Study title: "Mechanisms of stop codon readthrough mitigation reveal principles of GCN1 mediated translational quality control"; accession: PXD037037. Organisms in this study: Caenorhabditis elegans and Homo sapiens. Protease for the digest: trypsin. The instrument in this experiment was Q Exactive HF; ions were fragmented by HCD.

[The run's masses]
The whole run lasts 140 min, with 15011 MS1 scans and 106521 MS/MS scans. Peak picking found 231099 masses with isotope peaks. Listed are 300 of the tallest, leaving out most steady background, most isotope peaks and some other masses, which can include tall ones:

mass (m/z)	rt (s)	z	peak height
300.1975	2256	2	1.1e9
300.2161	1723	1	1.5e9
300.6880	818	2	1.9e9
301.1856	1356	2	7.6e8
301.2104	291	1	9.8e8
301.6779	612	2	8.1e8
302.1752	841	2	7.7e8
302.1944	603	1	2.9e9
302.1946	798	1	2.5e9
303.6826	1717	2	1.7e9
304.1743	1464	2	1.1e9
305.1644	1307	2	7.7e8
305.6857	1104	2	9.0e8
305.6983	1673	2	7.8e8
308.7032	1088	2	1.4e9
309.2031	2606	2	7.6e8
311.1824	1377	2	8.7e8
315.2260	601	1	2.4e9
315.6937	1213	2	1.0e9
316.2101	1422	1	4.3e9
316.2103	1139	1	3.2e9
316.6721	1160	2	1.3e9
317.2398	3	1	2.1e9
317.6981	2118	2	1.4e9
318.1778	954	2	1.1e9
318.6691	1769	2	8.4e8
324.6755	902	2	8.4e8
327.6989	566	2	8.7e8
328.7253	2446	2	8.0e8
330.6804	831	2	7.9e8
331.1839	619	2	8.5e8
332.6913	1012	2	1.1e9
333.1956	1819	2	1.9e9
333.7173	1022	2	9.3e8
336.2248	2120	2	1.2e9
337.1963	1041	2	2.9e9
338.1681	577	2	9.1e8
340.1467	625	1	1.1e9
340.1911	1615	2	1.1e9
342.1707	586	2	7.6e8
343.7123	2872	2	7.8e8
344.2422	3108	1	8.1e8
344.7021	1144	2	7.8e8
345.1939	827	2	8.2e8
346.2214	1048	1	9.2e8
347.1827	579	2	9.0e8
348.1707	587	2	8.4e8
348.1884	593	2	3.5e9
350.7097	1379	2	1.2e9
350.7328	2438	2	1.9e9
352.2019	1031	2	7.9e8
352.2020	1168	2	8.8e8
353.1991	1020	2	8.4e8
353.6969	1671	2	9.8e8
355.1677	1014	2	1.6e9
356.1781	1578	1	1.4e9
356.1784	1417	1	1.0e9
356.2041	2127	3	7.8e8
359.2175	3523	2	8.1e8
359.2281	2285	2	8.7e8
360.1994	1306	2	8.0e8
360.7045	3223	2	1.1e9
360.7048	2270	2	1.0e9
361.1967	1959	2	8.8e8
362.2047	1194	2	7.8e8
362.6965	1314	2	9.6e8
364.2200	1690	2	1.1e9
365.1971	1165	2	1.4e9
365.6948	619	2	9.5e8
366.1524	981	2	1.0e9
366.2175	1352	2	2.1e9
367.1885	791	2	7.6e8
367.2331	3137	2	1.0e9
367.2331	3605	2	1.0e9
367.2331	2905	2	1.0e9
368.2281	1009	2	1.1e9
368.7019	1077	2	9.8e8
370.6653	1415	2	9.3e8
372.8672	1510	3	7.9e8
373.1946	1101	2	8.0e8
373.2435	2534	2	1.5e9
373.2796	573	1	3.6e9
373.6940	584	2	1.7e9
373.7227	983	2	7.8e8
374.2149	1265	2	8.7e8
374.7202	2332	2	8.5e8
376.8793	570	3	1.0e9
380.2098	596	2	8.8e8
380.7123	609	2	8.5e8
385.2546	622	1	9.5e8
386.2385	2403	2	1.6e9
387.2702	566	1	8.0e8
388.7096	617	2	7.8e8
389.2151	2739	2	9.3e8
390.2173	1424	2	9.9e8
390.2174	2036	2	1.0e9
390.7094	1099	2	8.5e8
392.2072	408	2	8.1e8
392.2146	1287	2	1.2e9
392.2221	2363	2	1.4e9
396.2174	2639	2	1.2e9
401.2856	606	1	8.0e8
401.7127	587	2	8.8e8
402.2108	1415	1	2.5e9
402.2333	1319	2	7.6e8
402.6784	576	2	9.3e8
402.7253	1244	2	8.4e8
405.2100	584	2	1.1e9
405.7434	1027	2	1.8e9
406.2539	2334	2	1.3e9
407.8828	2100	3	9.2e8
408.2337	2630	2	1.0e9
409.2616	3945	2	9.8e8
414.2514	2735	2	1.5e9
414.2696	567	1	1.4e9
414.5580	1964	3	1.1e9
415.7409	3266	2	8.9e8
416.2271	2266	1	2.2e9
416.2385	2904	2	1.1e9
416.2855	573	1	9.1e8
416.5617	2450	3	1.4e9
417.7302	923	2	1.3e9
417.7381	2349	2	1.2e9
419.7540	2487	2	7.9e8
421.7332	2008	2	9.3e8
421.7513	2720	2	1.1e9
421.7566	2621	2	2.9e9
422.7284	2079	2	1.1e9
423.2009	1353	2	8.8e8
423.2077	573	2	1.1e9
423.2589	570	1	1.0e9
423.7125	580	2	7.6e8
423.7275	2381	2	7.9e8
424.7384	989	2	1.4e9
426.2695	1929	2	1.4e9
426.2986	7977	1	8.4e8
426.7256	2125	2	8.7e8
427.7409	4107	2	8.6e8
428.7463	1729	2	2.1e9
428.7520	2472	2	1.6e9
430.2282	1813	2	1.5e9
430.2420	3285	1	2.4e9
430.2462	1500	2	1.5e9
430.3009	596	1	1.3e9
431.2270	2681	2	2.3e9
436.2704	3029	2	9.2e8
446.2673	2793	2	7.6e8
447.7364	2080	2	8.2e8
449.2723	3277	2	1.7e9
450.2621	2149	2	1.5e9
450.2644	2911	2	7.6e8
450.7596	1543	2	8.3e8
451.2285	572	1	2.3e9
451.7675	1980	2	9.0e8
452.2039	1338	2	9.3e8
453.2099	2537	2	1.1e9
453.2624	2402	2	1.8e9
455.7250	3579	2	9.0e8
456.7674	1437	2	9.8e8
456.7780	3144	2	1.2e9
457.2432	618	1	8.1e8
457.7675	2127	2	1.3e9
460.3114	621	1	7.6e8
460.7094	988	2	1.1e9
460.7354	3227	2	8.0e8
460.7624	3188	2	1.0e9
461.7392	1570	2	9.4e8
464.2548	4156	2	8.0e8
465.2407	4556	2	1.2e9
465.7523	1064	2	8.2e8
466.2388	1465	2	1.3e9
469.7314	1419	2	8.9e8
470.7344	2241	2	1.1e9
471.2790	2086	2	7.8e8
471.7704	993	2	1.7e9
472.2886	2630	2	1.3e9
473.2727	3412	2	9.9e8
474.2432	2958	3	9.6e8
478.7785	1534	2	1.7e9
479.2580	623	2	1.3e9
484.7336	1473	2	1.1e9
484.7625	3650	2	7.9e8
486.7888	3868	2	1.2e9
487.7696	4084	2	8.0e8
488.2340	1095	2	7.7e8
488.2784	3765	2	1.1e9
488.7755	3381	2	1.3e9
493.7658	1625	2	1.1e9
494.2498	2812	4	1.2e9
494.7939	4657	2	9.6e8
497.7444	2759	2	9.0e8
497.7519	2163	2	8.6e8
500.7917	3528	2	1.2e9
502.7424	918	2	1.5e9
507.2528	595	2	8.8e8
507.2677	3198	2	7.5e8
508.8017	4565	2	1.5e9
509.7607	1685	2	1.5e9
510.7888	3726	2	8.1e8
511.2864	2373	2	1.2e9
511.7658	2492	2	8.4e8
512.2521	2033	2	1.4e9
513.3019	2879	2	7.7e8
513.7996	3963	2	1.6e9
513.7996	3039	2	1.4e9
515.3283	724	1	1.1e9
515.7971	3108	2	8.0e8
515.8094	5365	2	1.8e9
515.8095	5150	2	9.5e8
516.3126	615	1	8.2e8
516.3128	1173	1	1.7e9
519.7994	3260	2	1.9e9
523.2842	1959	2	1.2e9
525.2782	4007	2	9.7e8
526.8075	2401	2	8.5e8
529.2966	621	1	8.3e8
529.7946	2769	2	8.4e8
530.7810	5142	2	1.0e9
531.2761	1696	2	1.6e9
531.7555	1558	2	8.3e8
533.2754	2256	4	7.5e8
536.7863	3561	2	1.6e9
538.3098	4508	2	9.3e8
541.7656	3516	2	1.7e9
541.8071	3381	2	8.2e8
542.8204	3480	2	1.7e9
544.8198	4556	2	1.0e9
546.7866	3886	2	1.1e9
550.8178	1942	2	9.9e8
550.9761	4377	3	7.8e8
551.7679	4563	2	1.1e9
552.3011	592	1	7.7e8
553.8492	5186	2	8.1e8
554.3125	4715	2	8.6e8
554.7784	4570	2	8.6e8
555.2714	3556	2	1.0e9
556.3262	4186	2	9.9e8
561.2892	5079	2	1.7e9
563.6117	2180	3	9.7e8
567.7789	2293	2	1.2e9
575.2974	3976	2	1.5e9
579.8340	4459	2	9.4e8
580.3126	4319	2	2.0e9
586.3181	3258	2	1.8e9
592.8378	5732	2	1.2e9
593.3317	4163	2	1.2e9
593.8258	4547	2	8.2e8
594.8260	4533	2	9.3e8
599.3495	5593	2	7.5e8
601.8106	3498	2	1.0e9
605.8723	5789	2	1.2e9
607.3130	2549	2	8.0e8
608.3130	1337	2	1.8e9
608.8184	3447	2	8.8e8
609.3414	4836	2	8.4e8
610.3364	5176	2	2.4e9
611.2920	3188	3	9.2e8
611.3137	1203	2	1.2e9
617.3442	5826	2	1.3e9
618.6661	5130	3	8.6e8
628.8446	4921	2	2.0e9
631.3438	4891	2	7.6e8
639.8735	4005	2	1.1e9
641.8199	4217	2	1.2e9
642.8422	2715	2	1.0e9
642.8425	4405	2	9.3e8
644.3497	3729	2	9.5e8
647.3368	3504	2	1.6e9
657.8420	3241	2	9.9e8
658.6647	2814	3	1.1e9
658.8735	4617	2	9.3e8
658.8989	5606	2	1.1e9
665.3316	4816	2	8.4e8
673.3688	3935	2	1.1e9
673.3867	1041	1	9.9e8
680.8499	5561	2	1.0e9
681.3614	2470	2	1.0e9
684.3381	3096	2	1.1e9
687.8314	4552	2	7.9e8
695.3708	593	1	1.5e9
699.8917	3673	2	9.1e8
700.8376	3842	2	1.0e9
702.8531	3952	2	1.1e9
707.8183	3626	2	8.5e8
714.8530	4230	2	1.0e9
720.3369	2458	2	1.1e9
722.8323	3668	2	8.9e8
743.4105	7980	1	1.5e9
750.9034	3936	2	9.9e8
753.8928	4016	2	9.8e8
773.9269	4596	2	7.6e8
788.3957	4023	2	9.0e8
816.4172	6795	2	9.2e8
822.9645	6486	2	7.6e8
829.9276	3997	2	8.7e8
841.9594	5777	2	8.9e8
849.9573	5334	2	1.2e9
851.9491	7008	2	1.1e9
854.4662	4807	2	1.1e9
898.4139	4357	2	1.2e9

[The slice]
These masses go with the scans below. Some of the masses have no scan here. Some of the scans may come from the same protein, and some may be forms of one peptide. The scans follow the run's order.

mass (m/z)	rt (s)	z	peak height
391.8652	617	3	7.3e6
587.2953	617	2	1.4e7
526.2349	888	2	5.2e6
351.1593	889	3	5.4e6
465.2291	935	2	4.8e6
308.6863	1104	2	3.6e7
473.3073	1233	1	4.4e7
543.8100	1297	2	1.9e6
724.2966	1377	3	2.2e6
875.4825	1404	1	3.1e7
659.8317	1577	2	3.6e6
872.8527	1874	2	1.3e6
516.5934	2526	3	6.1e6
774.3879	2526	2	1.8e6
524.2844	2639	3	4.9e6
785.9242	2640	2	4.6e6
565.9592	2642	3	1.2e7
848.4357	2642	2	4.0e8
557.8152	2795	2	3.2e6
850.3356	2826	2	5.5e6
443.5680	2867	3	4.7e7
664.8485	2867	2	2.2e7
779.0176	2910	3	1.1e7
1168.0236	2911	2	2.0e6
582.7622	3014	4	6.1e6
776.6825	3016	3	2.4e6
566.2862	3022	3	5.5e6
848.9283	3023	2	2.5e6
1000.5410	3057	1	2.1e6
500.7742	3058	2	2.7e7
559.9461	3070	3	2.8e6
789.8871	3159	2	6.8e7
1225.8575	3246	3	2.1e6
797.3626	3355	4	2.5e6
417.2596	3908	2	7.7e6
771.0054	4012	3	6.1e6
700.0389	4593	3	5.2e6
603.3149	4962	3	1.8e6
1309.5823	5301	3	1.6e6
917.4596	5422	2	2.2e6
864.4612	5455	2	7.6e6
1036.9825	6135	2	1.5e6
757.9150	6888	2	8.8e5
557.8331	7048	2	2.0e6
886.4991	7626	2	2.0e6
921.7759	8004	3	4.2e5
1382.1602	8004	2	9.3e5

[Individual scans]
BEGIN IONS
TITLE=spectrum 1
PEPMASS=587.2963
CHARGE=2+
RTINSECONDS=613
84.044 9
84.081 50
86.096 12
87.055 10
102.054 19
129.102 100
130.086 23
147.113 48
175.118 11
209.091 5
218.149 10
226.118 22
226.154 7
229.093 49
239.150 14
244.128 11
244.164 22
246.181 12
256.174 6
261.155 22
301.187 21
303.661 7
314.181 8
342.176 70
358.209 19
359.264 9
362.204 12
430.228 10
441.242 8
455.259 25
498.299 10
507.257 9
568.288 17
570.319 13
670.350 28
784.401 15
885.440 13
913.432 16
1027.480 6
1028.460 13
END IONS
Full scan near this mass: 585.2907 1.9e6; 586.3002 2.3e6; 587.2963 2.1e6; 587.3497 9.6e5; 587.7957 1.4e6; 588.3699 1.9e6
Best candidate: VRIEGDNENK
Reliability: 0.99
Fragment assignments:
m/z 147.11: y1
m/z 261.16: y2
m/z 256.17: b2
m/z 498.30: b4
m/z 670.35: b6
m/z 784.40: b7
m/z 913.43: b8
m/z 1027.48: b9
m/z 129.10: y1-H2O
m/z 130.09: y1-NH3
m/z 244.13: y2-NH3
m/z 239.15: b2-NH3
m/z 885.44: a8
m/z 84.04: imm E-H2O
m/z 84.08: imm K-NH3
m/z 86.10: imm L/I
m/z 87.06: imm N
m/z 102.05: imm E

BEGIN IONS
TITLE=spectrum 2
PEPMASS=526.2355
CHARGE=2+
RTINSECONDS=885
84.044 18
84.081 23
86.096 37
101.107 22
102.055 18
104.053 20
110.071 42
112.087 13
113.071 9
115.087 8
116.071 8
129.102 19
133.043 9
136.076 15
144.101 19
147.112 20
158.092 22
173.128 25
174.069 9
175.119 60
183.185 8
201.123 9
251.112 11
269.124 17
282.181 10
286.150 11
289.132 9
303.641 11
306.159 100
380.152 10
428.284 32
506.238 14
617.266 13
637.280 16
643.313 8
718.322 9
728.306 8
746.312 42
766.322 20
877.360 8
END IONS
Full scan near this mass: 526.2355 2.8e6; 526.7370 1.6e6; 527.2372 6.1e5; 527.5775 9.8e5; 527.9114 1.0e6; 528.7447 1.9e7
Best candidate: EREMAEMR
Reliability: 0.99
Fragment assignments:
m/z 175.12: y1
m/z 306.16: y2
m/z 506.24: y4
m/z 637.28: y5
m/z 766.32: y6
m/z 286.15: b2
m/z 617.27: b5
m/z 746.31: b6
m/z 877.36: b7
m/z 158.09: y1-NH3
m/z 289.13: y2-NH3
m/z 269.12: b2-NH3
m/z 728.31: b6-H2O
m/z 102.06: a1
m/z 718.32: a6
m/z 84.04: imm E-H2O
m/z 104.05: imm M
m/z 112.09: imm R-NH3

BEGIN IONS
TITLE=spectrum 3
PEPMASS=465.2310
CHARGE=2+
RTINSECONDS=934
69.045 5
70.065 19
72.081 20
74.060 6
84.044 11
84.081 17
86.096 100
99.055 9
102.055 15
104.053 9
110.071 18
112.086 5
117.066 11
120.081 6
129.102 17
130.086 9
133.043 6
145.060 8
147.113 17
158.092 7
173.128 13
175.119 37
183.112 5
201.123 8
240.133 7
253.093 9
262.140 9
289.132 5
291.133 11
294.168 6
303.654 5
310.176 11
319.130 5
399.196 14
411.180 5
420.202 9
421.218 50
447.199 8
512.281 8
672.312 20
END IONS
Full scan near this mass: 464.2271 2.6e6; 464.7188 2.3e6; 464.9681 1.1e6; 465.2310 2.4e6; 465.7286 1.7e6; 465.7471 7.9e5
Best candidate: GSIC[Carbamidomethyl]LHDK
Reliability: 0.90
Fragment assignments:
m/z 147.11: y1
m/z 262.14: y2
m/z 399.20: y3
m/z 512.28: y4
m/z 672.31: y5
m/z 145.06: b2
m/z 129.10: y1-H2O
m/z 130.09: y1-NH3
m/z 240.13: b3-H2O
m/z 117.07: a2
m/z 411.18: internal C[Carbamidomethyl]LH
m/z 84.08: imm K-NH3
m/z 86.10: imm L/I
m/z 110.07: imm H
m/z 133.04: imm C(cam)

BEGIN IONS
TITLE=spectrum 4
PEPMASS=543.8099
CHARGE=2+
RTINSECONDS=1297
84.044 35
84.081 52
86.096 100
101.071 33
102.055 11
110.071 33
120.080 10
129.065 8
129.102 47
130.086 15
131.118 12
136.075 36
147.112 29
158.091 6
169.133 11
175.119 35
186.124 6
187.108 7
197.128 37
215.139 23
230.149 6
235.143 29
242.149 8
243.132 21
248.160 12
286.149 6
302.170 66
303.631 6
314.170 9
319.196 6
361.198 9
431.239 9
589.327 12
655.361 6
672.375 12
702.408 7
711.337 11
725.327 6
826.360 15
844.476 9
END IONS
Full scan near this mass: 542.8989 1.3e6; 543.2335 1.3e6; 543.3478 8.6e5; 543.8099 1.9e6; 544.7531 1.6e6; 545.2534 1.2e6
Best candidate: LEAALGEAK[Carbamidomethyl]K
Reliability: 0.70
Alternatives: other - 0.30
Fragment assignments:
m/z 147.11: y1
m/z 589.33: y5
m/z 702.41: y6
m/z 844.48: y8
m/z 243.13: b2
m/z 314.17: b3
m/z 129.10: y1-H2O
m/z 130.09: y1-NH3
m/z 215.14: a2
m/z 242.15: internal ALG
m/z 84.04: imm E-H2O
m/z 84.08: imm K-NH3
m/z 86.10: imm L/I
m/z 102.06: imm E

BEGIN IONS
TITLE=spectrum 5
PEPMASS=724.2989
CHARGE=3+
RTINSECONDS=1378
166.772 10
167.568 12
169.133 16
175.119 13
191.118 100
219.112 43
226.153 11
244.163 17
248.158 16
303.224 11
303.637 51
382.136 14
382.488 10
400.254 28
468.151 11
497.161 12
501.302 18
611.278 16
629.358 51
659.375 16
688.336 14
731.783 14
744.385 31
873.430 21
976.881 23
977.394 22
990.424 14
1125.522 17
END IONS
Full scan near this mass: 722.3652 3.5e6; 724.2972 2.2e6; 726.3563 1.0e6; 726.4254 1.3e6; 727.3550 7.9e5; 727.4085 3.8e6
Best candidate: FASDDEHDEHDEN[Deamidated]GATGPVK
Reliability: 0.90
Fragment assignments:
m/z 400.25: y4
m/z 501.30: y5
m/z 629.36: y7
m/z 744.39: y8
m/z 873.43: y9
m/z 1125.52: y11
m/z 976.88: y18(2+)
m/z 219.11: b2
m/z 191.12: a2
m/z 382.14: internal DEH
m/z 497.16: internal DDEH

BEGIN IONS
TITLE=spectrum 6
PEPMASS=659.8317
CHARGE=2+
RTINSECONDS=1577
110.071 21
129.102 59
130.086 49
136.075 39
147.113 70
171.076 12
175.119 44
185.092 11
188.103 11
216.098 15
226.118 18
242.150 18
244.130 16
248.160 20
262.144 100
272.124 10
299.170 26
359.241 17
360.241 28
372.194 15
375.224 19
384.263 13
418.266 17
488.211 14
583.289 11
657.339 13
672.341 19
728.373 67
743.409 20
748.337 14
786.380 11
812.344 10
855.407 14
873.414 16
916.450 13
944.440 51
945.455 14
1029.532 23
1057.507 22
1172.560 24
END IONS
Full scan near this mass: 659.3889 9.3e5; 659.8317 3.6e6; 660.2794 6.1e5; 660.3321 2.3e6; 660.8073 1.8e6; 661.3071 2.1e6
Best candidate: ERSDALNSAIDK
Reliability: 0.99
Fragment assignments:
m/z 147.11: y1
m/z 262.14: y2
m/z 375.22: y3
m/z 488.21: b4
m/z 672.34: b6
m/z 786.38: b7
m/z 873.41: b8
m/z 944.44: b9
m/z 1057.51: b10
m/z 1172.56: b11
m/z 129.10: y1-H2O
m/z 130.09: y1-NH3
m/z 244.13: y2-H2O
m/z 372.19: y7-NH3(2+)
m/z 855.41: b8-H2O
m/z 916.45: a9
m/z 1029.53: a10
m/z 299.17: internal ALN

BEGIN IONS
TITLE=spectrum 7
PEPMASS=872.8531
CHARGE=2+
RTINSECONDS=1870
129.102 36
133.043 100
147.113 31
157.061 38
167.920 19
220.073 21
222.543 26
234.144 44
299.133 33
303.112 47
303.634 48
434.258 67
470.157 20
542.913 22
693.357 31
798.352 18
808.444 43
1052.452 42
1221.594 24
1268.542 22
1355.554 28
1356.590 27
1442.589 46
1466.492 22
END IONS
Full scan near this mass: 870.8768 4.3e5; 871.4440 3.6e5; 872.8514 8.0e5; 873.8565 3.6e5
Best candidate: AAC[Carbamidomethyl]SSSEEDDC[Carbamidomethyl]VSLSK
Reliability: 0.99
Fragment assignments:
m/z 147.11: y1
m/z 234.14: y2
m/z 434.26: y4
m/z 693.36: y6
m/z 1052.45: y9
m/z 1268.54: y11
m/z 1355.55: y12
m/z 1442.59: y13
m/z 303.11: b3
m/z 129.10: y1-H2O
m/z 133.04: imm C(cam)

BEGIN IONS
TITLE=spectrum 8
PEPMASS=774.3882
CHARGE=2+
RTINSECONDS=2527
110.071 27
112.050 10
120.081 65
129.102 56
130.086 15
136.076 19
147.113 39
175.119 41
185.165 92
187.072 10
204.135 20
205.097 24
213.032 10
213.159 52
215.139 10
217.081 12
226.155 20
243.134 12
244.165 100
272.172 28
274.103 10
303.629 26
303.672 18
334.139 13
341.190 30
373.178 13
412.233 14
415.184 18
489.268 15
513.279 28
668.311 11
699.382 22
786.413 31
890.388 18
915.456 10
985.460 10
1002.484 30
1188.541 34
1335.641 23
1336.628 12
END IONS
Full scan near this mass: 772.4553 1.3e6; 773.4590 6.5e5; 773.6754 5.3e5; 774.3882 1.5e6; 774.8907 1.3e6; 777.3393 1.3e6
Best candidate: LVFGESESSVTAHGK
Reliability: 0.99
Fragment assignments:
m/z 147.11: y1
m/z 204.14: y2
m/z 341.19: y3
m/z 412.23: y4
m/z 513.28: y5
m/z 699.38: y7
m/z 786.41: y8
m/z 915.46: y9
m/z 1002.48: y10
m/z 1188.54: y12
m/z 1335.64: y13
m/z 668.31: y13(2+)
m/z 213.16: b2
m/z 129.10: y1-H2O
m/z 130.09: y1-NH3
m/z 985.46: y10-NH3
m/z 185.17: a2
m/z 187.07: internal GE
m/z 205.10: internal FG
m/z 217.08: internal ES
m/z 274.10: internal GES
m/z 334.14: internal FGE
m/z 110.07: imm H
m/z 120.08: imm F

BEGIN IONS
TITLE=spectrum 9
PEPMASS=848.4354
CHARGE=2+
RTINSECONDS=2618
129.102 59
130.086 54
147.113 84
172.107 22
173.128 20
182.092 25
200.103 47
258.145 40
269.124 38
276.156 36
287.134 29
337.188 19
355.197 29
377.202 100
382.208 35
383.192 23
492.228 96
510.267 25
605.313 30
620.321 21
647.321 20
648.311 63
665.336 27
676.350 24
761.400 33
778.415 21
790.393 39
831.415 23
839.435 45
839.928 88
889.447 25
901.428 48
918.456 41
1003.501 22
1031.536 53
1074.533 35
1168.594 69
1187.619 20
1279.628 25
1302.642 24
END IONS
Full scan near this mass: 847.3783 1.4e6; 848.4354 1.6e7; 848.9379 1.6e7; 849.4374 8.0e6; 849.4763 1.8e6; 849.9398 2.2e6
Best candidate: QASIQHIQNAIDTEK
Reliability: 0.99
Fragment assignments:
m/z 147.11: y1
m/z 276.16: y2
m/z 377.20: y3
m/z 492.23: y4
m/z 605.31: y5
m/z 676.35: y6
m/z 790.39: y7
m/z 918.46: y8
m/z 1031.54: y9
m/z 1168.59: y10
m/z 200.10: b2
m/z 287.13: b3
m/z 665.34: b6
m/z 778.42: b7
m/z 129.10: y1-H2O
m/z 130.09: y1-NH3
m/z 258.15: y2-H2O
m/z 901.43: y8-NH3
m/z 1279.63: y11-NH3
m/z 182.09: b2-H2O
m/z 269.12: b3-H2O
m/z 382.21: b4-H2O
m/z 383.19: b4-NH3
m/z 510.27: b5-H2O
m/z 647.32: b6-H2O
m/z 648.31: b6-NH3
m/z 761.40: b7-NH3
m/z 889.45: b8-NH3
m/z 1003.50: b9-NH3
m/z 1074.53: b10-NH3
m/z 1187.62: b11-NH3
m/z 1302.64: b12-NH3
m/z 172.11: a2
m/z 839.44: parent-H2O(2+)
m/z 839.93: parent-NH3(2+)

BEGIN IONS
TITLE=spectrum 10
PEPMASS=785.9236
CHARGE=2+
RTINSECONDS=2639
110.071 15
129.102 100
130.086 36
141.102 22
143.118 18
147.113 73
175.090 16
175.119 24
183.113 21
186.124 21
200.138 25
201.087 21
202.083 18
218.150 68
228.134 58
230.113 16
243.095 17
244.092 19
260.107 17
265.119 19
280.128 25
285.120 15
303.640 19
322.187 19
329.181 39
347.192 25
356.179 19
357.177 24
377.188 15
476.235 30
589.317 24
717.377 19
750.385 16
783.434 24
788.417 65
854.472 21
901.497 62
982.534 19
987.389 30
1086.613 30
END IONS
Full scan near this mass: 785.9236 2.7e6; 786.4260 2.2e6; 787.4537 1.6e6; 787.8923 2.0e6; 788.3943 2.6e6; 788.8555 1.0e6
Best candidate: LNEQK[Carbamidomethyl]LAQLEEAK
Reliability: 0.90
Fragment assignments:
m/z 147.11: y1
m/z 218.15: y2
m/z 347.19: y3
m/z 476.24: y4
m/z 589.32: y5
m/z 717.38: y6
m/z 788.42: y7
m/z 901.50: y8
m/z 1086.61: y9
m/z 228.13: b2
m/z 357.18: b3
m/z 783.43: b6
m/z 854.47: b7
m/z 982.53: b8
m/z 129.10: y1-H2O
m/z 130.09: y1-NH3
m/z 200.14: a2
m/z 329.18: a3
m/z 201.09: internal EA
m/z 244.09: internal NE

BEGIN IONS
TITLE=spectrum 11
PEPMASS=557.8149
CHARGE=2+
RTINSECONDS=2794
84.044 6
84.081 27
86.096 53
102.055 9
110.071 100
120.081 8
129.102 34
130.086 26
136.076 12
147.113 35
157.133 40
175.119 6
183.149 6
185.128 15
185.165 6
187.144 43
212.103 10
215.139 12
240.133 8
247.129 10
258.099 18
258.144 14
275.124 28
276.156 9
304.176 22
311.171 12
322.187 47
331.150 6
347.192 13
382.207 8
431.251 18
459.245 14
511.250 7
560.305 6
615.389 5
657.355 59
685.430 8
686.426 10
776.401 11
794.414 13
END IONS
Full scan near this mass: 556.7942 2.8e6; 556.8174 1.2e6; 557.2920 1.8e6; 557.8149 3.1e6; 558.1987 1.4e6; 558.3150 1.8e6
Best candidate: AIVGHVDLYK
Reliability: 0.50
Alternatives: other - 0.50
Fragment assignments:
m/z 147.11: y1
m/z 185.13: b2
m/z 129.10: y1-H2O
m/z 130.09: y1-NH3
m/z 157.13: a2
m/z 84.08: imm K-NH3
m/z 86.10: imm L/I
m/z 110.07: imm H
m/z 136.08: imm Y

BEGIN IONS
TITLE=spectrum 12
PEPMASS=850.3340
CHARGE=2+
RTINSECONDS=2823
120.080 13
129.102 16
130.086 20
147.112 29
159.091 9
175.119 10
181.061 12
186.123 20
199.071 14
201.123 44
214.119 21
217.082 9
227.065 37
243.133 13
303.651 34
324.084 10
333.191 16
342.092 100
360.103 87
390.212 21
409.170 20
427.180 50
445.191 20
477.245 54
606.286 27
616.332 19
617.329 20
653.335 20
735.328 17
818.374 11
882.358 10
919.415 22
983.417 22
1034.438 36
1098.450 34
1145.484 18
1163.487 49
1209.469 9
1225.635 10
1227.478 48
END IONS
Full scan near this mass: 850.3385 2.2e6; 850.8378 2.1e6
Best candidate: EDDIEDTM[Oxidation]EESGWK
Reliability: 0.99
Fragment assignments:
m/z 147.11: y1
m/z 333.19: y2
m/z 390.21: y3
m/z 477.25: y4
m/z 606.29: y5
m/z 735.33: y6
m/z 882.36: y7
m/z 983.42: y8
m/z 1227.48: y10
m/z 360.10: b3
m/z 129.10: y1-H2O
m/z 130.09: y1-NH3
m/z 919.42: y8-CH4SO
m/z 1034.44: y9-CH4SO
m/z 1163.49: y10-CH4SO
m/z 1209.47: y10-H2O
m/z 227.07: b2-H2O
m/z 342.09: b3-H2O
m/z 217.08: a2
m/z 243.13: internal IE
m/z 159.09: imm W

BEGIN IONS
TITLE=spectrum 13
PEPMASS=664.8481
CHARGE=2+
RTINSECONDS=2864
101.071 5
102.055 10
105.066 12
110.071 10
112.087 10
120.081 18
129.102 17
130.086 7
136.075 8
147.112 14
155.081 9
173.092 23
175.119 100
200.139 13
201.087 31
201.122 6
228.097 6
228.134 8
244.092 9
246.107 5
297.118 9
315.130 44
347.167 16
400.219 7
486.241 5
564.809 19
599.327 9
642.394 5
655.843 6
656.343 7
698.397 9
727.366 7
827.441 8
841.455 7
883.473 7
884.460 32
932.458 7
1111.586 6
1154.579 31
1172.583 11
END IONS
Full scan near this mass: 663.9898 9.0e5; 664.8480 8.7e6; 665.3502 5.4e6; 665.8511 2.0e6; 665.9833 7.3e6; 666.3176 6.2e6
Best candidate: AENLGEVLRGDR
Reliability: 0.90
Fragment assignments:
m/z 175.12: y1
m/z 347.17: y3
m/z 564.81: y10(2+)
m/z 201.09: b2
m/z 315.13: b3
m/z 1154.58: b11
m/z 486.24: y4-NH3
m/z 599.33: y5-NH3
m/z 698.40: y6-NH3
m/z 827.44: y7-NH3
m/z 883.47: y8-H2O
m/z 884.46: y8-NH3
m/z 1111.59: y10-NH3
m/z 297.12: b3-H2O
m/z 173.09: a2
m/z 655.84: parent-H2O(2+)
m/z 200.14: internal NL-CO
m/z 228.13: internal NL
m/z 244.09: internal EN
m/z 102.06: imm E
m/z 112.09: imm R-NH3
m/z 656.34: parent-H2O(2+) 13C

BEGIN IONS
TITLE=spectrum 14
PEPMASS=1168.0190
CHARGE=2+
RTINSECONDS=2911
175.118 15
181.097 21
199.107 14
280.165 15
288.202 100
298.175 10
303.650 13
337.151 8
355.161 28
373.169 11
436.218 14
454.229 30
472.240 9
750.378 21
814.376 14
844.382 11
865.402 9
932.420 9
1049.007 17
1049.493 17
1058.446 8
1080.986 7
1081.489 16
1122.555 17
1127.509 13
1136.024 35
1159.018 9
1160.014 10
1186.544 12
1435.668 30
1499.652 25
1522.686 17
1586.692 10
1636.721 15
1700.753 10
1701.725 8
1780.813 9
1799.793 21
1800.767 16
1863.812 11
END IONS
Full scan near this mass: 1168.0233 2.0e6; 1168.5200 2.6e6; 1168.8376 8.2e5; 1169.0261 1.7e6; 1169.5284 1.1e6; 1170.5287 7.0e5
Best candidate: SSPTVYNSPTDKEDYM[Oxidation]TDLR
Reliability: 0.99
Fragment assignments:
m/z 175.12: y1
m/z 288.20: y2
m/z 814.38: y6
m/z 1058.45: y8
m/z 1186.54: y9
m/z 1499.65: y12
m/z 1586.69: y13
m/z 1700.75: y14
m/z 1863.81: y15
m/z 932.42: y15(2+)
m/z 373.17: b4
m/z 472.24: b5
m/z 1080.99: b19(2+)
m/z 750.38: y6-CH4SO
m/z 865.40: y7-CH4SO
m/z 1435.67: y12-CH4SO
m/z 355.16: b4-H2O
m/z 454.23: b5-H2O
m/z 1136.02: parent-CH4SO(2+)
m/z 1159.02: parent-H2O(2+)
m/z 181.10: internal PT-H2O
m/z 199.11: internal PT
m/z 280.17: internal PTV-H2O
m/z 298.18: internal PTV
m/z 1081.49: b19(2+) 13C

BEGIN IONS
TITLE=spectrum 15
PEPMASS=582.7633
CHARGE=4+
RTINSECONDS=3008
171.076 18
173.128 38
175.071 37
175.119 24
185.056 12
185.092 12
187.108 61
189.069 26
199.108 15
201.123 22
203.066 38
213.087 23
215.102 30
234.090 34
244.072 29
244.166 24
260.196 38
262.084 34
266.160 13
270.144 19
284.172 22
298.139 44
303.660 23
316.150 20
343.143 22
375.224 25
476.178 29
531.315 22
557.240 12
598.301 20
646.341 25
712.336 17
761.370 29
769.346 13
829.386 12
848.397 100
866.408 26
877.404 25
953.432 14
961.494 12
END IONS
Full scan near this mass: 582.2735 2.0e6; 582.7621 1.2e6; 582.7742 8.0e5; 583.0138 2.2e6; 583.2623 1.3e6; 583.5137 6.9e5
Best candidate: C[Carbamidomethyl]TVDVPEDLREAC[Carbamidomethyl]ANENAHK
Reliability: 0.90
Fragment assignments:
m/z 284.17: y2
m/z 598.30: y5
m/z 712.34: y6
m/z 877.40: y15(2+)
m/z 262.08: b2
m/z 476.18: b4
m/z 266.16: y2-H2O
m/z 244.07: b2-H2O
m/z 343.14: b3-H2O
m/z 557.24: b5-H2O
m/z 234.09: a2
m/z 298.14: internal TVD-H2O
m/z 316.15: internal TVD

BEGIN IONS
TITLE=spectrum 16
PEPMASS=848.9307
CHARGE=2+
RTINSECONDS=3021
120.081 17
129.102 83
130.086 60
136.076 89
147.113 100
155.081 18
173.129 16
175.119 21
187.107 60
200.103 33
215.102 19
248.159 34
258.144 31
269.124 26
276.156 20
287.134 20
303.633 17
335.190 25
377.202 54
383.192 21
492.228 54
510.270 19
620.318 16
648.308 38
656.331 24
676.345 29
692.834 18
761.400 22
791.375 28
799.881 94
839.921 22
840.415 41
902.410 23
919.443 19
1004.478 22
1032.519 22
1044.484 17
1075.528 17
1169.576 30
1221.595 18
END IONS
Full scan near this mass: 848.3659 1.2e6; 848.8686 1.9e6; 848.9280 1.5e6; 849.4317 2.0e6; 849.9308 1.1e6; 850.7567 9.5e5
Compared with scan 9, this peptide measures about 0.99 Da heavier. Shared peaks include scan 9's b2, b3, y1, y2, y3, y4 and y6. Shifted by that mass: that scan's y7 to 791.38, y8 to 919.44, y9 to 1032.52, y10 to 1169.58.
Best candidate: QASIQHIQN[Deamidated]AIDTEK
Reliability: 0.98
Fragment assignments:
m/z 147.11: y1
m/z 276.16: y2
m/z 377.20: y3
m/z 492.23: y4
m/z 676.35: y6
m/z 791.38: y7
m/z 919.44: y8
m/z 1032.52: y9
m/z 1169.58: y10
m/z 200.10: b2
m/z 287.13: b3
m/z 129.10: y1-H2O
m/z 130.09: y1-NH3
m/z 258.14: y2-H2O
m/z 902.41: y8-NH3
m/z 269.12: b3-H2O
m/z 383.19: b4-NH3
m/z 510.27: b5-H2O
m/z 648.31: b6-NH3
m/z 761.40: b7-NH3
m/z 1004.48: b9-NH3
m/z 839.92: parent-H2O(2+)
m/z 840.42: parent-NH3(2+)

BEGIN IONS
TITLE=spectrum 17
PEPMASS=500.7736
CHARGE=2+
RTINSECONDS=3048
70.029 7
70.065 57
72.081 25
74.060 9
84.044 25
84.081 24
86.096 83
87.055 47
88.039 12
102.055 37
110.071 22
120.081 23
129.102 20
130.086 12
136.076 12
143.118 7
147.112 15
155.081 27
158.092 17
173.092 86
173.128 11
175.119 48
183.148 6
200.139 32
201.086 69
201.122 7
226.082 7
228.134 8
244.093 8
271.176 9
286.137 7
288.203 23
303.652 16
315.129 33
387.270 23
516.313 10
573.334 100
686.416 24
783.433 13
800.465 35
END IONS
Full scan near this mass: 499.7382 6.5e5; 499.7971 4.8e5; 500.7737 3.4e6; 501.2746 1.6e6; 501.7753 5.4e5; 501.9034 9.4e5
Against scan 13, the neutral mass is about 328.15 Da lighter. The peaks in common include scan 13's b2, b3 and y1.
Best candidate: AENLGEVLR
Reliability: 0.99
Fragment assignments:
m/z 175.12: y1
m/z 288.20: y2
m/z 387.27: y3
m/z 516.31: y4
m/z 573.33: y5
m/z 686.42: y6
m/z 800.47: y7
m/z 201.09: b2
m/z 315.13: b3
m/z 158.09: y1-NH3
m/z 271.18: y2-NH3
m/z 783.43: y7-NH3
m/z 173.09: a2
m/z 200.14: internal NL-CO
m/z 226.08: internal EN-H2O
m/z 228.13: internal NL
m/z 244.09: internal EN
m/z 286.14: internal GEV
m/z 72.08: imm V
m/z 84.04: imm E-H2O
m/z 86.10: imm L/I
m/z 87.06: imm N
m/z 102.06: imm E

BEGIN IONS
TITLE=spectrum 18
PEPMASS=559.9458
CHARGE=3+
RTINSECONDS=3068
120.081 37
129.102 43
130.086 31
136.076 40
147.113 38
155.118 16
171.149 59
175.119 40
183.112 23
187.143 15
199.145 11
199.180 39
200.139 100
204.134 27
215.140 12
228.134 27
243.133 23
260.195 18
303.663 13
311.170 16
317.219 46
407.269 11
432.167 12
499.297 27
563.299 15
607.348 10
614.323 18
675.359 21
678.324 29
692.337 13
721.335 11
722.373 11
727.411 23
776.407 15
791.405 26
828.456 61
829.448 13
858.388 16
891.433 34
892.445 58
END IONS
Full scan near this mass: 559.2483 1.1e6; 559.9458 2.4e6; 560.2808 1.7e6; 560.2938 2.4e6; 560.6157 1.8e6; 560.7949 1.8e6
Best candidate: VVC[Carbamidomethyl]RDPTQDAEFLK
Reliability: 0.90
Fragment assignments:
m/z 147.11: y1
m/z 260.20: y2
m/z 407.27: y3
m/z 204.13: y3(2+)
m/z 607.35: y5
m/z 722.37: y6
m/z 199.15: b2
m/z 129.10: y1-H2O
m/z 130.09: y1-NH3
m/z 171.15: a2
m/z 432.17: internal C[Carbamidomethyl]RD
m/z 120.08: imm F

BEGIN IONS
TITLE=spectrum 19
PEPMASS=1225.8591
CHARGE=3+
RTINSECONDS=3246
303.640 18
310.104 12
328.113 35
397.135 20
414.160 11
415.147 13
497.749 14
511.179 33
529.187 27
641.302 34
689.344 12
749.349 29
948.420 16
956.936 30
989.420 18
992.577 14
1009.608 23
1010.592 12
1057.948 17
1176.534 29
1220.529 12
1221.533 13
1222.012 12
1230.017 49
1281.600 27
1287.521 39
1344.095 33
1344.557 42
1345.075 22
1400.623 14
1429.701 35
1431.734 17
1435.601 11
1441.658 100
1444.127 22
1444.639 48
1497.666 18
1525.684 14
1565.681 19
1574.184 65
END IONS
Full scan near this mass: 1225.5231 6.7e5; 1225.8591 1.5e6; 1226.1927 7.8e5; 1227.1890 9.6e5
Best candidate: DPDSNPYSLLDNTESDQTADTDASESHHSTNRR
Reliability: 0.90
Fragment assignments:
m/z 497.75: y8(2+)
m/z 1281.60: y11
m/z 641.30: y11(2+)
m/z 1497.67: y13
m/z 749.35: y13(2+)
m/z 956.94: y17(2+)
m/z 1057.95: y19(2+)
m/z 1230.02: y22(2+)
m/z 1287.52: y23(2+)
m/z 1344.10: y24(2+)
m/z 1400.62: y25(2+)
m/z 1444.13: y26(2+)
m/z 1525.68: y27(2+)
m/z 1574.18: y28(2+)
m/z 328.11: b3
m/z 415.15: b4
m/z 529.19: b5
m/z 989.42: b9
m/z 948.42: y17-NH3(2+)
m/z 1221.53: y22-NH3(2+)
m/z 1435.60: y26-NH3(2+)
m/z 1565.68: y28-NH3(2+)
m/z 310.10: b3-H2O
m/z 397.14: b4-H2O
m/z 511.18: b5-H2O
m/z 414.16: internal PDSN
m/z 689.34: internal PYSLLD
m/z 1444.64: y26(2+) 13C

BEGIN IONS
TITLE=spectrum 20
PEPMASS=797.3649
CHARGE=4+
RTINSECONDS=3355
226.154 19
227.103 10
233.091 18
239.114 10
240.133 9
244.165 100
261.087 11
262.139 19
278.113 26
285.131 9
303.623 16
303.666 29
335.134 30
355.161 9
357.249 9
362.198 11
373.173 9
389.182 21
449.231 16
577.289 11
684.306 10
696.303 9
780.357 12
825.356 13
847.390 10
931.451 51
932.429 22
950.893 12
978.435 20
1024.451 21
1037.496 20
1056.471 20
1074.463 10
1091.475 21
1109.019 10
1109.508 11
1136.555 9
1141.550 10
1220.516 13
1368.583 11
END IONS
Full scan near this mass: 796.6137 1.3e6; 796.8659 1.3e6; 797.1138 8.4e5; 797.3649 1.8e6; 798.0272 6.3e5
Best candidate: IVGTHNTANEVFHC[Carbamidomethyl]VHFEC[Carbamidomethyl]PEQQSSQK with an M+3 precursor
Reliability: 0.90
Fragment assignments:
m/z 362.20: y3
m/z 449.23: y4
m/z 577.29: y5
m/z 931.45: y8
m/z 1091.48: y9
m/z 1220.52: y10
m/z 684.31: y11(2+)
m/z 950.89: y15(2+)
m/z 1024.45: y16(2+)
m/z 1037.50: b10
m/z 1136.56: b11
m/z 1074.46: y9-NH3
m/z 355.16: internal PEQ

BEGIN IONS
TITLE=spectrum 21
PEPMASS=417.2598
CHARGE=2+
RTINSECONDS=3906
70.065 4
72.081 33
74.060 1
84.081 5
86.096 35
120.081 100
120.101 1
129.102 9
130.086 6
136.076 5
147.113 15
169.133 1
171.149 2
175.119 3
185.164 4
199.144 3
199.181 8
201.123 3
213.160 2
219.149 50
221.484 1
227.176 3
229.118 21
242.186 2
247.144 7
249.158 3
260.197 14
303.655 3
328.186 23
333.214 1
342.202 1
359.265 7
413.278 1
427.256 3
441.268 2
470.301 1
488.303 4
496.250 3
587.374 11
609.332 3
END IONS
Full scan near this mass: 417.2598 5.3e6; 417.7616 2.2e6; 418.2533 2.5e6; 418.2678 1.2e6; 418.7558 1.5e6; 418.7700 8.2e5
Best candidate: not identified

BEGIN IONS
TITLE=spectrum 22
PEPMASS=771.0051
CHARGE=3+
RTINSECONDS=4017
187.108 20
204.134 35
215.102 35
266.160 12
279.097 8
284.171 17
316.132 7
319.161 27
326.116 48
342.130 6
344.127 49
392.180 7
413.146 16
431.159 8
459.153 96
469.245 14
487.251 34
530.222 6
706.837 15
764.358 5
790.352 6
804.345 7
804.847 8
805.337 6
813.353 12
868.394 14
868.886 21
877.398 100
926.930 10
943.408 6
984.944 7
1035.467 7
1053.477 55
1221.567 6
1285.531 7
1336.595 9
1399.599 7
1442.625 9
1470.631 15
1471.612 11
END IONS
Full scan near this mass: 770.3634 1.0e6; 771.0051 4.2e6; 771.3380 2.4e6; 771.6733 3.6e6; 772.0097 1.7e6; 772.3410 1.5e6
Best candidate: C[Pyro-carbamidomethyl]TVDVPEDLREAC[Carbamidomethyl]ANENAHK
Reliability: 0.40
Alternatives: other - 0.60
Fragment assignments:
m/z 284.17: y2
m/z 943.41: y8
m/z 706.84: y12(2+)
m/z 764.36: y13(2+)
m/z 877.40: y15(2+)
m/z 926.93: y16(2+)
m/z 344.13: b3
m/z 459.15: b4
m/z 266.16: y2-H2O
m/z 868.39: y15-H2O(2+)
m/z 868.89: y15-NH3(2+)
m/z 326.12: b3-H2O
m/z 316.13: a3
m/z 431.16: a4
m/z 187.11: internal VD-CO
m/z 215.10: internal VD
m/z 342.13: internal PED

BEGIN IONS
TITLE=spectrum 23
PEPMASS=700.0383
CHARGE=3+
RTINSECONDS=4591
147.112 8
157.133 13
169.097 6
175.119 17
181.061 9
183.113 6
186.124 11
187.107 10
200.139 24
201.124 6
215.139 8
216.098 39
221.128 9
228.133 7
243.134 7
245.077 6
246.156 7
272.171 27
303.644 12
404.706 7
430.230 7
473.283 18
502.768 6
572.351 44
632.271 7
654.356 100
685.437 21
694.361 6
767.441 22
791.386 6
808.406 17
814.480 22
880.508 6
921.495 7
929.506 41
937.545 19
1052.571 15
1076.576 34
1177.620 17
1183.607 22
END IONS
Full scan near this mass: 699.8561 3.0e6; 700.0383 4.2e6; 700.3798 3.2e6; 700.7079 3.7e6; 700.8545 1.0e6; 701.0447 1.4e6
Best candidate: AGQKLIDVNHYAKDEVAAR
Reliability: 0.90
Fragment assignments:
m/z 175.12: y1
m/z 246.16: y2
m/z 430.23: y8(2+)
m/z 921.50: y16(2+)
m/z 1076.58: b10
m/z 502.77: y9-H2O(2+)
m/z 694.36: parent-NH3(3+)
Probable co-eluting peptide: SQMDGLIPGVEPR/2 at m/z 699.86, with b2 216.10, y2 272.17, b6 632.27, y6 654.36, y7 767.44, y9 937.55, y10 1052.57, y11 1183.61

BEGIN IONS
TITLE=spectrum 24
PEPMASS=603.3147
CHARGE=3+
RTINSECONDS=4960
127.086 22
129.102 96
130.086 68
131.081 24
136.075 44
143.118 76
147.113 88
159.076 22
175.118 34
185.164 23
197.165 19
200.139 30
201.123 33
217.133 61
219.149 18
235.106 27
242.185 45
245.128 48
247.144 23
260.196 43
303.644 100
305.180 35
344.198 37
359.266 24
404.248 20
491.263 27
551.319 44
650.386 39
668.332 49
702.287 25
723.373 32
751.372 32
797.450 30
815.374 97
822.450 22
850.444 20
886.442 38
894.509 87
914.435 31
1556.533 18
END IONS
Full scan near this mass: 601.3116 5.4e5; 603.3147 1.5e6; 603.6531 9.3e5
Best candidate: LPREDGM[Oxidation]VPFVFVGTK
Reliability: 0.99
Fragment assignments:
m/z 147.11: y1
m/z 305.18: y3
m/z 404.25: y4
m/z 551.32: y5
m/z 650.39: y6
m/z 797.45: y7
m/z 894.51: y8
m/z 668.33: b6
m/z 815.37: b7
m/z 914.44: b8
m/z 129.10: y1-H2O
m/z 130.09: y1-NH3
m/z 175.12: b3-H2O(2+)
m/z 751.37: b7-CH4SO
m/z 850.44: b8-CH4SO
m/z 886.44: a8
m/z 344.20: internal VPF
m/z 491.26: internal PFVF
m/z 702.29: internal PREDGM[Oxidation]

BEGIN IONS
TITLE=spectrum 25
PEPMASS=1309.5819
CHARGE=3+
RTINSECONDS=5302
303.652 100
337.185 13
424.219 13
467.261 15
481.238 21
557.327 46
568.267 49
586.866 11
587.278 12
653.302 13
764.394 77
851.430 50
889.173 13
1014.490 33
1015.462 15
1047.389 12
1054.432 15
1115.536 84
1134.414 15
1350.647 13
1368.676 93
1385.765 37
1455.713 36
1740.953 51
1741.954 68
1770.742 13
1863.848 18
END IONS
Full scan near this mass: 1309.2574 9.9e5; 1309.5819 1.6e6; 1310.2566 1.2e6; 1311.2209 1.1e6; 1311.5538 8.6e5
Best candidate: FTTSC[Carbamidomethyl]M[Oxidation]TGYSPQLQGLSSGGSGSYSPGVTYSPVSGYNK with an M+1 precursor
Reliability: 0.25
Alternatives: FTTSC[Carbamidomethyl]M[Oxidation]TGYSPQLQ[Deamidated]GLSSGGSGSYSPGVTYSPVSGYNK - 0.15; FTTSC[Carbamidomethyl]M[Oxidation]TGYSPQ[Deamidated]LQGLSSGGSGSYSPGVTYSPVSGYNK - 0.15; other - 0.45
Fragment assignments (best match):
m/z 424.22: y3
m/z 481.24: y4
m/z 568.27: y5
m/z 764.39: y7
m/z 851.43: y8
m/z 1014.49: y9
m/z 1115.54: y10
m/z 1368.68: y13
m/z 1455.71: y14
m/z 1047.39: b9-H2O
m/z 1134.41: b10-H2O
m/z 467.26: internal PQLQ

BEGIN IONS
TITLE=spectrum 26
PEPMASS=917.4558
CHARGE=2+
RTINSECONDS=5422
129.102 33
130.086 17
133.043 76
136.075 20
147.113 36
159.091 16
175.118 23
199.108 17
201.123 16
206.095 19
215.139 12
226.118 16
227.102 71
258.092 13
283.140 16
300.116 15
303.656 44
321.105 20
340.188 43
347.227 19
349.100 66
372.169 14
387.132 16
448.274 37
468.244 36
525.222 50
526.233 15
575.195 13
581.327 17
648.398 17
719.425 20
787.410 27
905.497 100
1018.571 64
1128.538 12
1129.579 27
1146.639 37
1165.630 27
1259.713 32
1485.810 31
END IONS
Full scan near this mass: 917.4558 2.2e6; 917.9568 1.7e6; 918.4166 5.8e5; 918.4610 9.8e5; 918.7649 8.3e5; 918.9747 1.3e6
Best candidate: MGC[Carbamidomethyl]PELQIGEASITSLK
Reliability: 0.99
Fragment assignments:
m/z 147.11: y1
m/z 347.23: y3
m/z 448.27: y4
m/z 648.40: y6
m/z 719.43: y7
m/z 905.50: y9
m/z 1018.57: y10
m/z 1146.64: y11
m/z 1259.71: y12
m/z 1485.81: y14
m/z 349.10: b3
m/z 575.20: b5
m/z 129.10: y1-H2O
m/z 130.09: y1-NH3
m/z 321.11: a3
m/z 199.11: internal PE-CO
m/z 201.12: internal SI
m/z 215.14: internal IT
m/z 227.10: internal PE
m/z 258.09: internal C[Carbamidomethyl]P
m/z 340.19: internal PEL
m/z 387.13: internal C[Carbamidomethyl]PE
m/z 468.24: internal PELQ
m/z 581.33: internal PELQI
m/z 133.04: imm C(cam)

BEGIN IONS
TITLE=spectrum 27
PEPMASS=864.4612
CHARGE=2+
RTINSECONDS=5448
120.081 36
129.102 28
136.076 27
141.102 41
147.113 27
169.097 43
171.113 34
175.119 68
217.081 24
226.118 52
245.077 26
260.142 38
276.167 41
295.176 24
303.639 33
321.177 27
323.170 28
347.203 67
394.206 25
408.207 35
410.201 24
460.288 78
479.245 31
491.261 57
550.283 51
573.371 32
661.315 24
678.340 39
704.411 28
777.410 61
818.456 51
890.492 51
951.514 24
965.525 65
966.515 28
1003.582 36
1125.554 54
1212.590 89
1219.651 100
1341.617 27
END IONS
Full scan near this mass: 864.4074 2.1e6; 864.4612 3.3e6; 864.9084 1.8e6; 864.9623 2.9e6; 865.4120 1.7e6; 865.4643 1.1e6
Best candidate: PAGPSVSELIVQAASSSK
Reliability: 0.99
Fragment assignments:
m/z 147.11: y1
m/z 321.18: y3
m/z 408.21: y4
m/z 479.25: y5
m/z 550.28: y6
m/z 678.34: y7
m/z 777.41: y8
m/z 890.49: y9
m/z 1003.58: y10
m/z 1219.65: y12
m/z 169.10: b2
m/z 226.12: b3
m/z 323.17: b4
m/z 410.20: b5
m/z 951.51: b10
m/z 129.10: y1-H2O
m/z 661.32: y7-NH3
m/z 491.26: b6-H2O
m/z 141.10: a2
m/z 295.18: a4
m/z 217.08: internal SE

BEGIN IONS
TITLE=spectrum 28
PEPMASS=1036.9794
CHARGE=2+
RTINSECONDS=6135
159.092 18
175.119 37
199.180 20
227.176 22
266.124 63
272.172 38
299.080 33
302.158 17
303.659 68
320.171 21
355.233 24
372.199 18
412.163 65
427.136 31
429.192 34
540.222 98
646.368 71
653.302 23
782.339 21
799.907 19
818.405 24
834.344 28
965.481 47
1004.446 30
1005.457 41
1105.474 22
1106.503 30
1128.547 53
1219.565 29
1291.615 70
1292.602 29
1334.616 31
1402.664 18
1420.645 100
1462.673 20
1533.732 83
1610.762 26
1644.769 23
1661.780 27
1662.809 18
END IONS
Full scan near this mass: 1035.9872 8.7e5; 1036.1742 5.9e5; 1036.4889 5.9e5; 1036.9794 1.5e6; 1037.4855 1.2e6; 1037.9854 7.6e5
Best candidate: unidentified

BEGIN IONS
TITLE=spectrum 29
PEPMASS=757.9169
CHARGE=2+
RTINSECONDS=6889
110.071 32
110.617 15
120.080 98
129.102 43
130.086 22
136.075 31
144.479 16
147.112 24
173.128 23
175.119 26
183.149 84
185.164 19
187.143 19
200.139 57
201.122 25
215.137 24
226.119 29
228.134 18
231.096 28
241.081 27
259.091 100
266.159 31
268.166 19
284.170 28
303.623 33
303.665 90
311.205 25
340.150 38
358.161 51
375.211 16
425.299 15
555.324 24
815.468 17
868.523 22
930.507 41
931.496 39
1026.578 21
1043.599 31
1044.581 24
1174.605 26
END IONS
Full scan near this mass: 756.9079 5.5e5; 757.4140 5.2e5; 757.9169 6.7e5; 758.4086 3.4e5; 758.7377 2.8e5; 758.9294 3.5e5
Best candidate: EEVLLDFLSLAHK with an M+1 precursor
Reliability: 0.99
Fragment assignments:
m/z 147.11: y1
m/z 284.17: y2
m/z 555.32: y5
m/z 815.47: y7
m/z 930.51: y8
m/z 1043.60: y9
m/z 259.09: b2
m/z 358.16: b3
m/z 129.10: y1-H2O
m/z 130.09: y1-NH3
m/z 266.16: y2-H2O
m/z 1026.58: y9-NH3
m/z 241.08: b2-H2O
m/z 340.15: b3-H2O
m/z 231.10: a2
m/z 173.13: internal LS-CO
m/z 201.12: internal LS
m/z 110.07: imm H
m/z 120.08: imm F

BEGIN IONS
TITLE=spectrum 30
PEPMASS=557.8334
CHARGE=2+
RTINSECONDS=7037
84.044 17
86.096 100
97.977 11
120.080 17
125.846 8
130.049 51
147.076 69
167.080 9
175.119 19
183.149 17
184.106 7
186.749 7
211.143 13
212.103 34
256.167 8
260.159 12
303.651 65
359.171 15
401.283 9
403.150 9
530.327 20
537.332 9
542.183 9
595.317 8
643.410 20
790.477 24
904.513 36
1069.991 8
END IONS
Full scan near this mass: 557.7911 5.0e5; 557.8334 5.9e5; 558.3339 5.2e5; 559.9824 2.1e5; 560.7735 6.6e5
Best candidate: LPNFLELIR
Reliability: 0.99
Fragment assignments:
m/z 175.12: y1
m/z 401.28: y3
m/z 530.33: y4
m/z 643.41: y5
m/z 790.48: y6
m/z 904.51: y7
m/z 211.14: b2
m/z 183.15: a2
m/z 184.11: internal PN-CO
m/z 212.10: internal PN
m/z 359.17: internal PNF
m/z 84.04: imm E-H2O
m/z 86.10: imm L/I
m/z 120.08: imm F

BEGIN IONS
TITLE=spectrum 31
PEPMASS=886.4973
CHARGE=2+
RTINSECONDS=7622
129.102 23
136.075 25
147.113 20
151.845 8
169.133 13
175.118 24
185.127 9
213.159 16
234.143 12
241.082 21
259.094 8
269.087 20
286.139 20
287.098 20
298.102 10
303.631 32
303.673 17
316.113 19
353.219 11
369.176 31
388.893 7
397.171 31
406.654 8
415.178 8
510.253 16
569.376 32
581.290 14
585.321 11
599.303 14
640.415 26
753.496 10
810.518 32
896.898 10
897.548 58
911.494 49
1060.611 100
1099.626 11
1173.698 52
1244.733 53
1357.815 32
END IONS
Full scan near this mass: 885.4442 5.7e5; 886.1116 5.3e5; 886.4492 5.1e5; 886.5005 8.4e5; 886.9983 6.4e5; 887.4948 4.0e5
Best candidate: EEGVLALYSGIAPALLR
Reliability: 0.99
Fragment assignments:
m/z 175.12: y1
m/z 569.38: y5
m/z 640.42: y6
m/z 753.50: y7
m/z 810.52: y8
m/z 897.55: y9
m/z 1060.61: y10
m/z 1173.70: y11
m/z 1244.73: y12
m/z 1357.82: y13
m/z 259.09: b2
m/z 316.11: b3
m/z 415.18: b4
m/z 599.30: b6
m/z 241.08: b2-H2O
m/z 298.10: b3-H2O
m/z 397.17: b4-H2O
m/z 510.25: b5-H2O
m/z 581.29: b6-H2O
m/z 185.13: internal LA
m/z 213.16: internal VL
m/z 286.14: internal EGV
m/z 353.22: internal IAPA
m/z 136.08: imm Y

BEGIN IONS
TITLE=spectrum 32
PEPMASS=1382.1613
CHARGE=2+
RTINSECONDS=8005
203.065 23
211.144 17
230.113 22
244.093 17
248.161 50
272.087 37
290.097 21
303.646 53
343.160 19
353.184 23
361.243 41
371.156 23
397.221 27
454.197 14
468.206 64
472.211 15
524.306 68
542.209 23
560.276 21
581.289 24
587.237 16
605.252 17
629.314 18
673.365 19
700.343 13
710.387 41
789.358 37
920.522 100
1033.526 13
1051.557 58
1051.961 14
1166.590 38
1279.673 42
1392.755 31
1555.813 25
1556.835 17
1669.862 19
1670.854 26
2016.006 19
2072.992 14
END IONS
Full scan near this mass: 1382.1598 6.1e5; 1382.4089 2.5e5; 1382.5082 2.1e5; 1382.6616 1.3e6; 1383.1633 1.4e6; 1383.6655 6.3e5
Best candidate: SDSVTDSGPTFNYLLDMPLWYLTK
Reliability: 0.99
Fragment assignments:
m/z 248.16: y2
m/z 361.24: y3
m/z 524.31: y4
m/z 710.39: y5
m/z 920.52: y7
m/z 1051.56: y8
m/z 1166.59: y9
m/z 1279.67: y10
m/z 1392.76: y11
m/z 1555.81: y12
m/z 1669.86: y13
m/z 203.07: b2
m/z 290.10: b3
m/z 272.09: b3-H2O
m/z 371.16: b4-H2O
m/z 211.14: internal PL
m/z 343.16: internal SGPT
m/z 397.22: internal PLW
m/z 673.37: internal PLWYL
m/z 1670.85: y13 13C

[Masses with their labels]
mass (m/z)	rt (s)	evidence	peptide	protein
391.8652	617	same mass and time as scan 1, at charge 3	VRIEGDNENK	FXR1
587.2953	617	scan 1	VRIEGDNENK	FXR1
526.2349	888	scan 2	EREMAEMR	LMNA
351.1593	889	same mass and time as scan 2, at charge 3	EREMAEMR	LMNA
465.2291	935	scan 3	GSIC[Carbamidomethyl]LHDK	MBLAC2
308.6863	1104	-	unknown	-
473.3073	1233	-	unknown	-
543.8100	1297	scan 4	LEAALGEAK[Carbamidomethyl]K (uncertain)	LMNA, if the peptide is right
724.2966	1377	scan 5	FASDDEHDEHDEN[Deamidated]GATGPVK	SSB
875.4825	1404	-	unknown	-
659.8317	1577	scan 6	ERSDALNSAIDK	CTNNA1
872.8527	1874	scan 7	AAC[Carbamidomethyl]SSSEEDDC[Carbamidomethyl]VSLSK	MTFR1L
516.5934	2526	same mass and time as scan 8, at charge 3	LVFGESESSVTAHGK	ZCCHC12 (or a close relative)
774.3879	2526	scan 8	LVFGESESSVTAHGK	ZCCHC12 (or a close relative)
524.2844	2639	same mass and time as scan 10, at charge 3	LNEQK[Carbamidomethyl]LAQLEEAK	ATP5PB
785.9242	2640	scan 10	LNEQK[Carbamidomethyl]LAQLEEAK	ATP5PB
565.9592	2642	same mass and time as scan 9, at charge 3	QASIQHIQNAIDTEK	ATP5PB
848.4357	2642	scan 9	QASIQHIQNAIDTEK	ATP5PB
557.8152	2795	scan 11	AIVGHVDLYK (uncertain)	SLC25A14, if the peptide is right
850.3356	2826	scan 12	EDDIEDTM[Oxidation]EESGWK	TM9SF4
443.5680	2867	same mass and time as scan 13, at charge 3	AENLGEVLRGDR	TM9SF4
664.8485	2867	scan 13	AENLGEVLRGDR	TM9SF4
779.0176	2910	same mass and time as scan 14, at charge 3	SSPTVYNSPTDKEDYM[Oxidation]TDLR	TMEM209
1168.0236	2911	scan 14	SSPTVYNSPTDKEDYM[Oxidation]TDLR	TMEM209
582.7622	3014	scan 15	C[Carbamidomethyl]TVDVPEDLREAC[Carbamidomethyl]ANENAHK	FXR1
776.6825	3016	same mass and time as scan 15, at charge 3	C[Carbamidomethyl]TVDVPEDLREAC[Carbamidomethyl]ANENAHK	FXR1
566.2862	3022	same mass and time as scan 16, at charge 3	QASIQHIQN[Deamidated]AIDTEK	ATP5PB
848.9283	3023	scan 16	QASIQHIQN[Deamidated]AIDTEK	ATP5PB
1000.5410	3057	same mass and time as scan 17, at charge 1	AENLGEVLR	TM9SF4
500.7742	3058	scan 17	AENLGEVLR	TM9SF4
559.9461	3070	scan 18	VVC[Carbamidomethyl]RDPTQDAEFLK	PNMA8A
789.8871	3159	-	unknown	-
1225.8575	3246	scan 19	DPDSNPYSLLDNTESDQTADTDASESHHSTNRR	FXR1
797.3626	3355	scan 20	IVGTHNTANEVFHC[Carbamidomethyl]VHFEC[Carbamidomethyl]PEQQSSQK with an M+3 precursor	BTBD9
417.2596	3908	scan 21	unknown	-
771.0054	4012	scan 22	C[Pyro-carbamidomethyl]TVDVPEDLREAC[Carbamidomethyl]ANENAHK (only a guess)	FXR1, if the peptide is right
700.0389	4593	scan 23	AGQKLIDVNHYAKDEVAAR	SPTAN1
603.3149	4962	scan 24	LPREDGM[Oxidation]VPFVFVGTK	FXR1
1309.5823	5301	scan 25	FTTSC[Carbamidomethyl]M[Oxidation]TGYSPQLQGLSSGGSGSYSPGVTYSPVSGYNK with an M+1 precursor (only a guess)	TMEM209, if the peptide is right
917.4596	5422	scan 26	MGC[Carbamidomethyl]PELQIGEASITSLK	TMEM209
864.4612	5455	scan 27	PAGPSVSELIVQAASSSK	H1-1
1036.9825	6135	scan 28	unknown	-
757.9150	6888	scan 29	EEVLLDFLSLAHK with an M+1 precursor	BTBD9
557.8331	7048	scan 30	LPNFLELIR	ZCCHC12
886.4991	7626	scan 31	EEGVLALYSGIAPALLR	SLC25A14
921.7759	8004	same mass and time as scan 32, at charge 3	SDSVTDSGPTFNYLLDMPLWYLTK	TOP2A
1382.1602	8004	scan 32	SDSVTDSGPTFNYLLDMPLWYLTK	TOP2A

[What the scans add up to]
- Scans 1, 15, 19 and 24: 4 peptides of RNA-binding protein FXR1 (FXR1, P51114, Homo sapiens). These scans cover residues 129-148, 316-341 and 471-503 of its 621 residues. Scan 22 may belong here too.
- Scans 8 and 30: 2 peptides of Zinc finger CCHC domain-containing protein 12 (ZCCHC12, Q6PEW1, Homo sapiens). These scans cover residues 119-133 and 206-214 of its 402 residues. 1 of the peptides could also come from a close relative.
- Scans 9, 10 and 16: 2 peptides of ATP synthase peripheral stalk subunit b, mitochondrial (ATP5PB, P24539, Homo sapiens). These scans cover residues 127-154 of its 256 residues.
- Scans 12, 13 and 17: 3 peptides of Transmembrane 9 superfamily member 4 (TM9SF4, Q92544, Homo sapiens). These scans cover residues 73-84 and 315-328 of its 642 residues.
- Scans 14 and 26: 2 peptides of Transmembrane protein 209 (TMEM209, Q96SK2, Homo sapiens). These scans cover residues 221-240 and 365-381 of its 561 residues. Scan 25 may belong here too.
- Scans 20 and 29: 2 peptides of BTB/POZ domain-containing protein 9 (BTBD9, Q96Q07, Homo sapiens). These scans cover residues 107-119 and 538-564 of its 612 residues.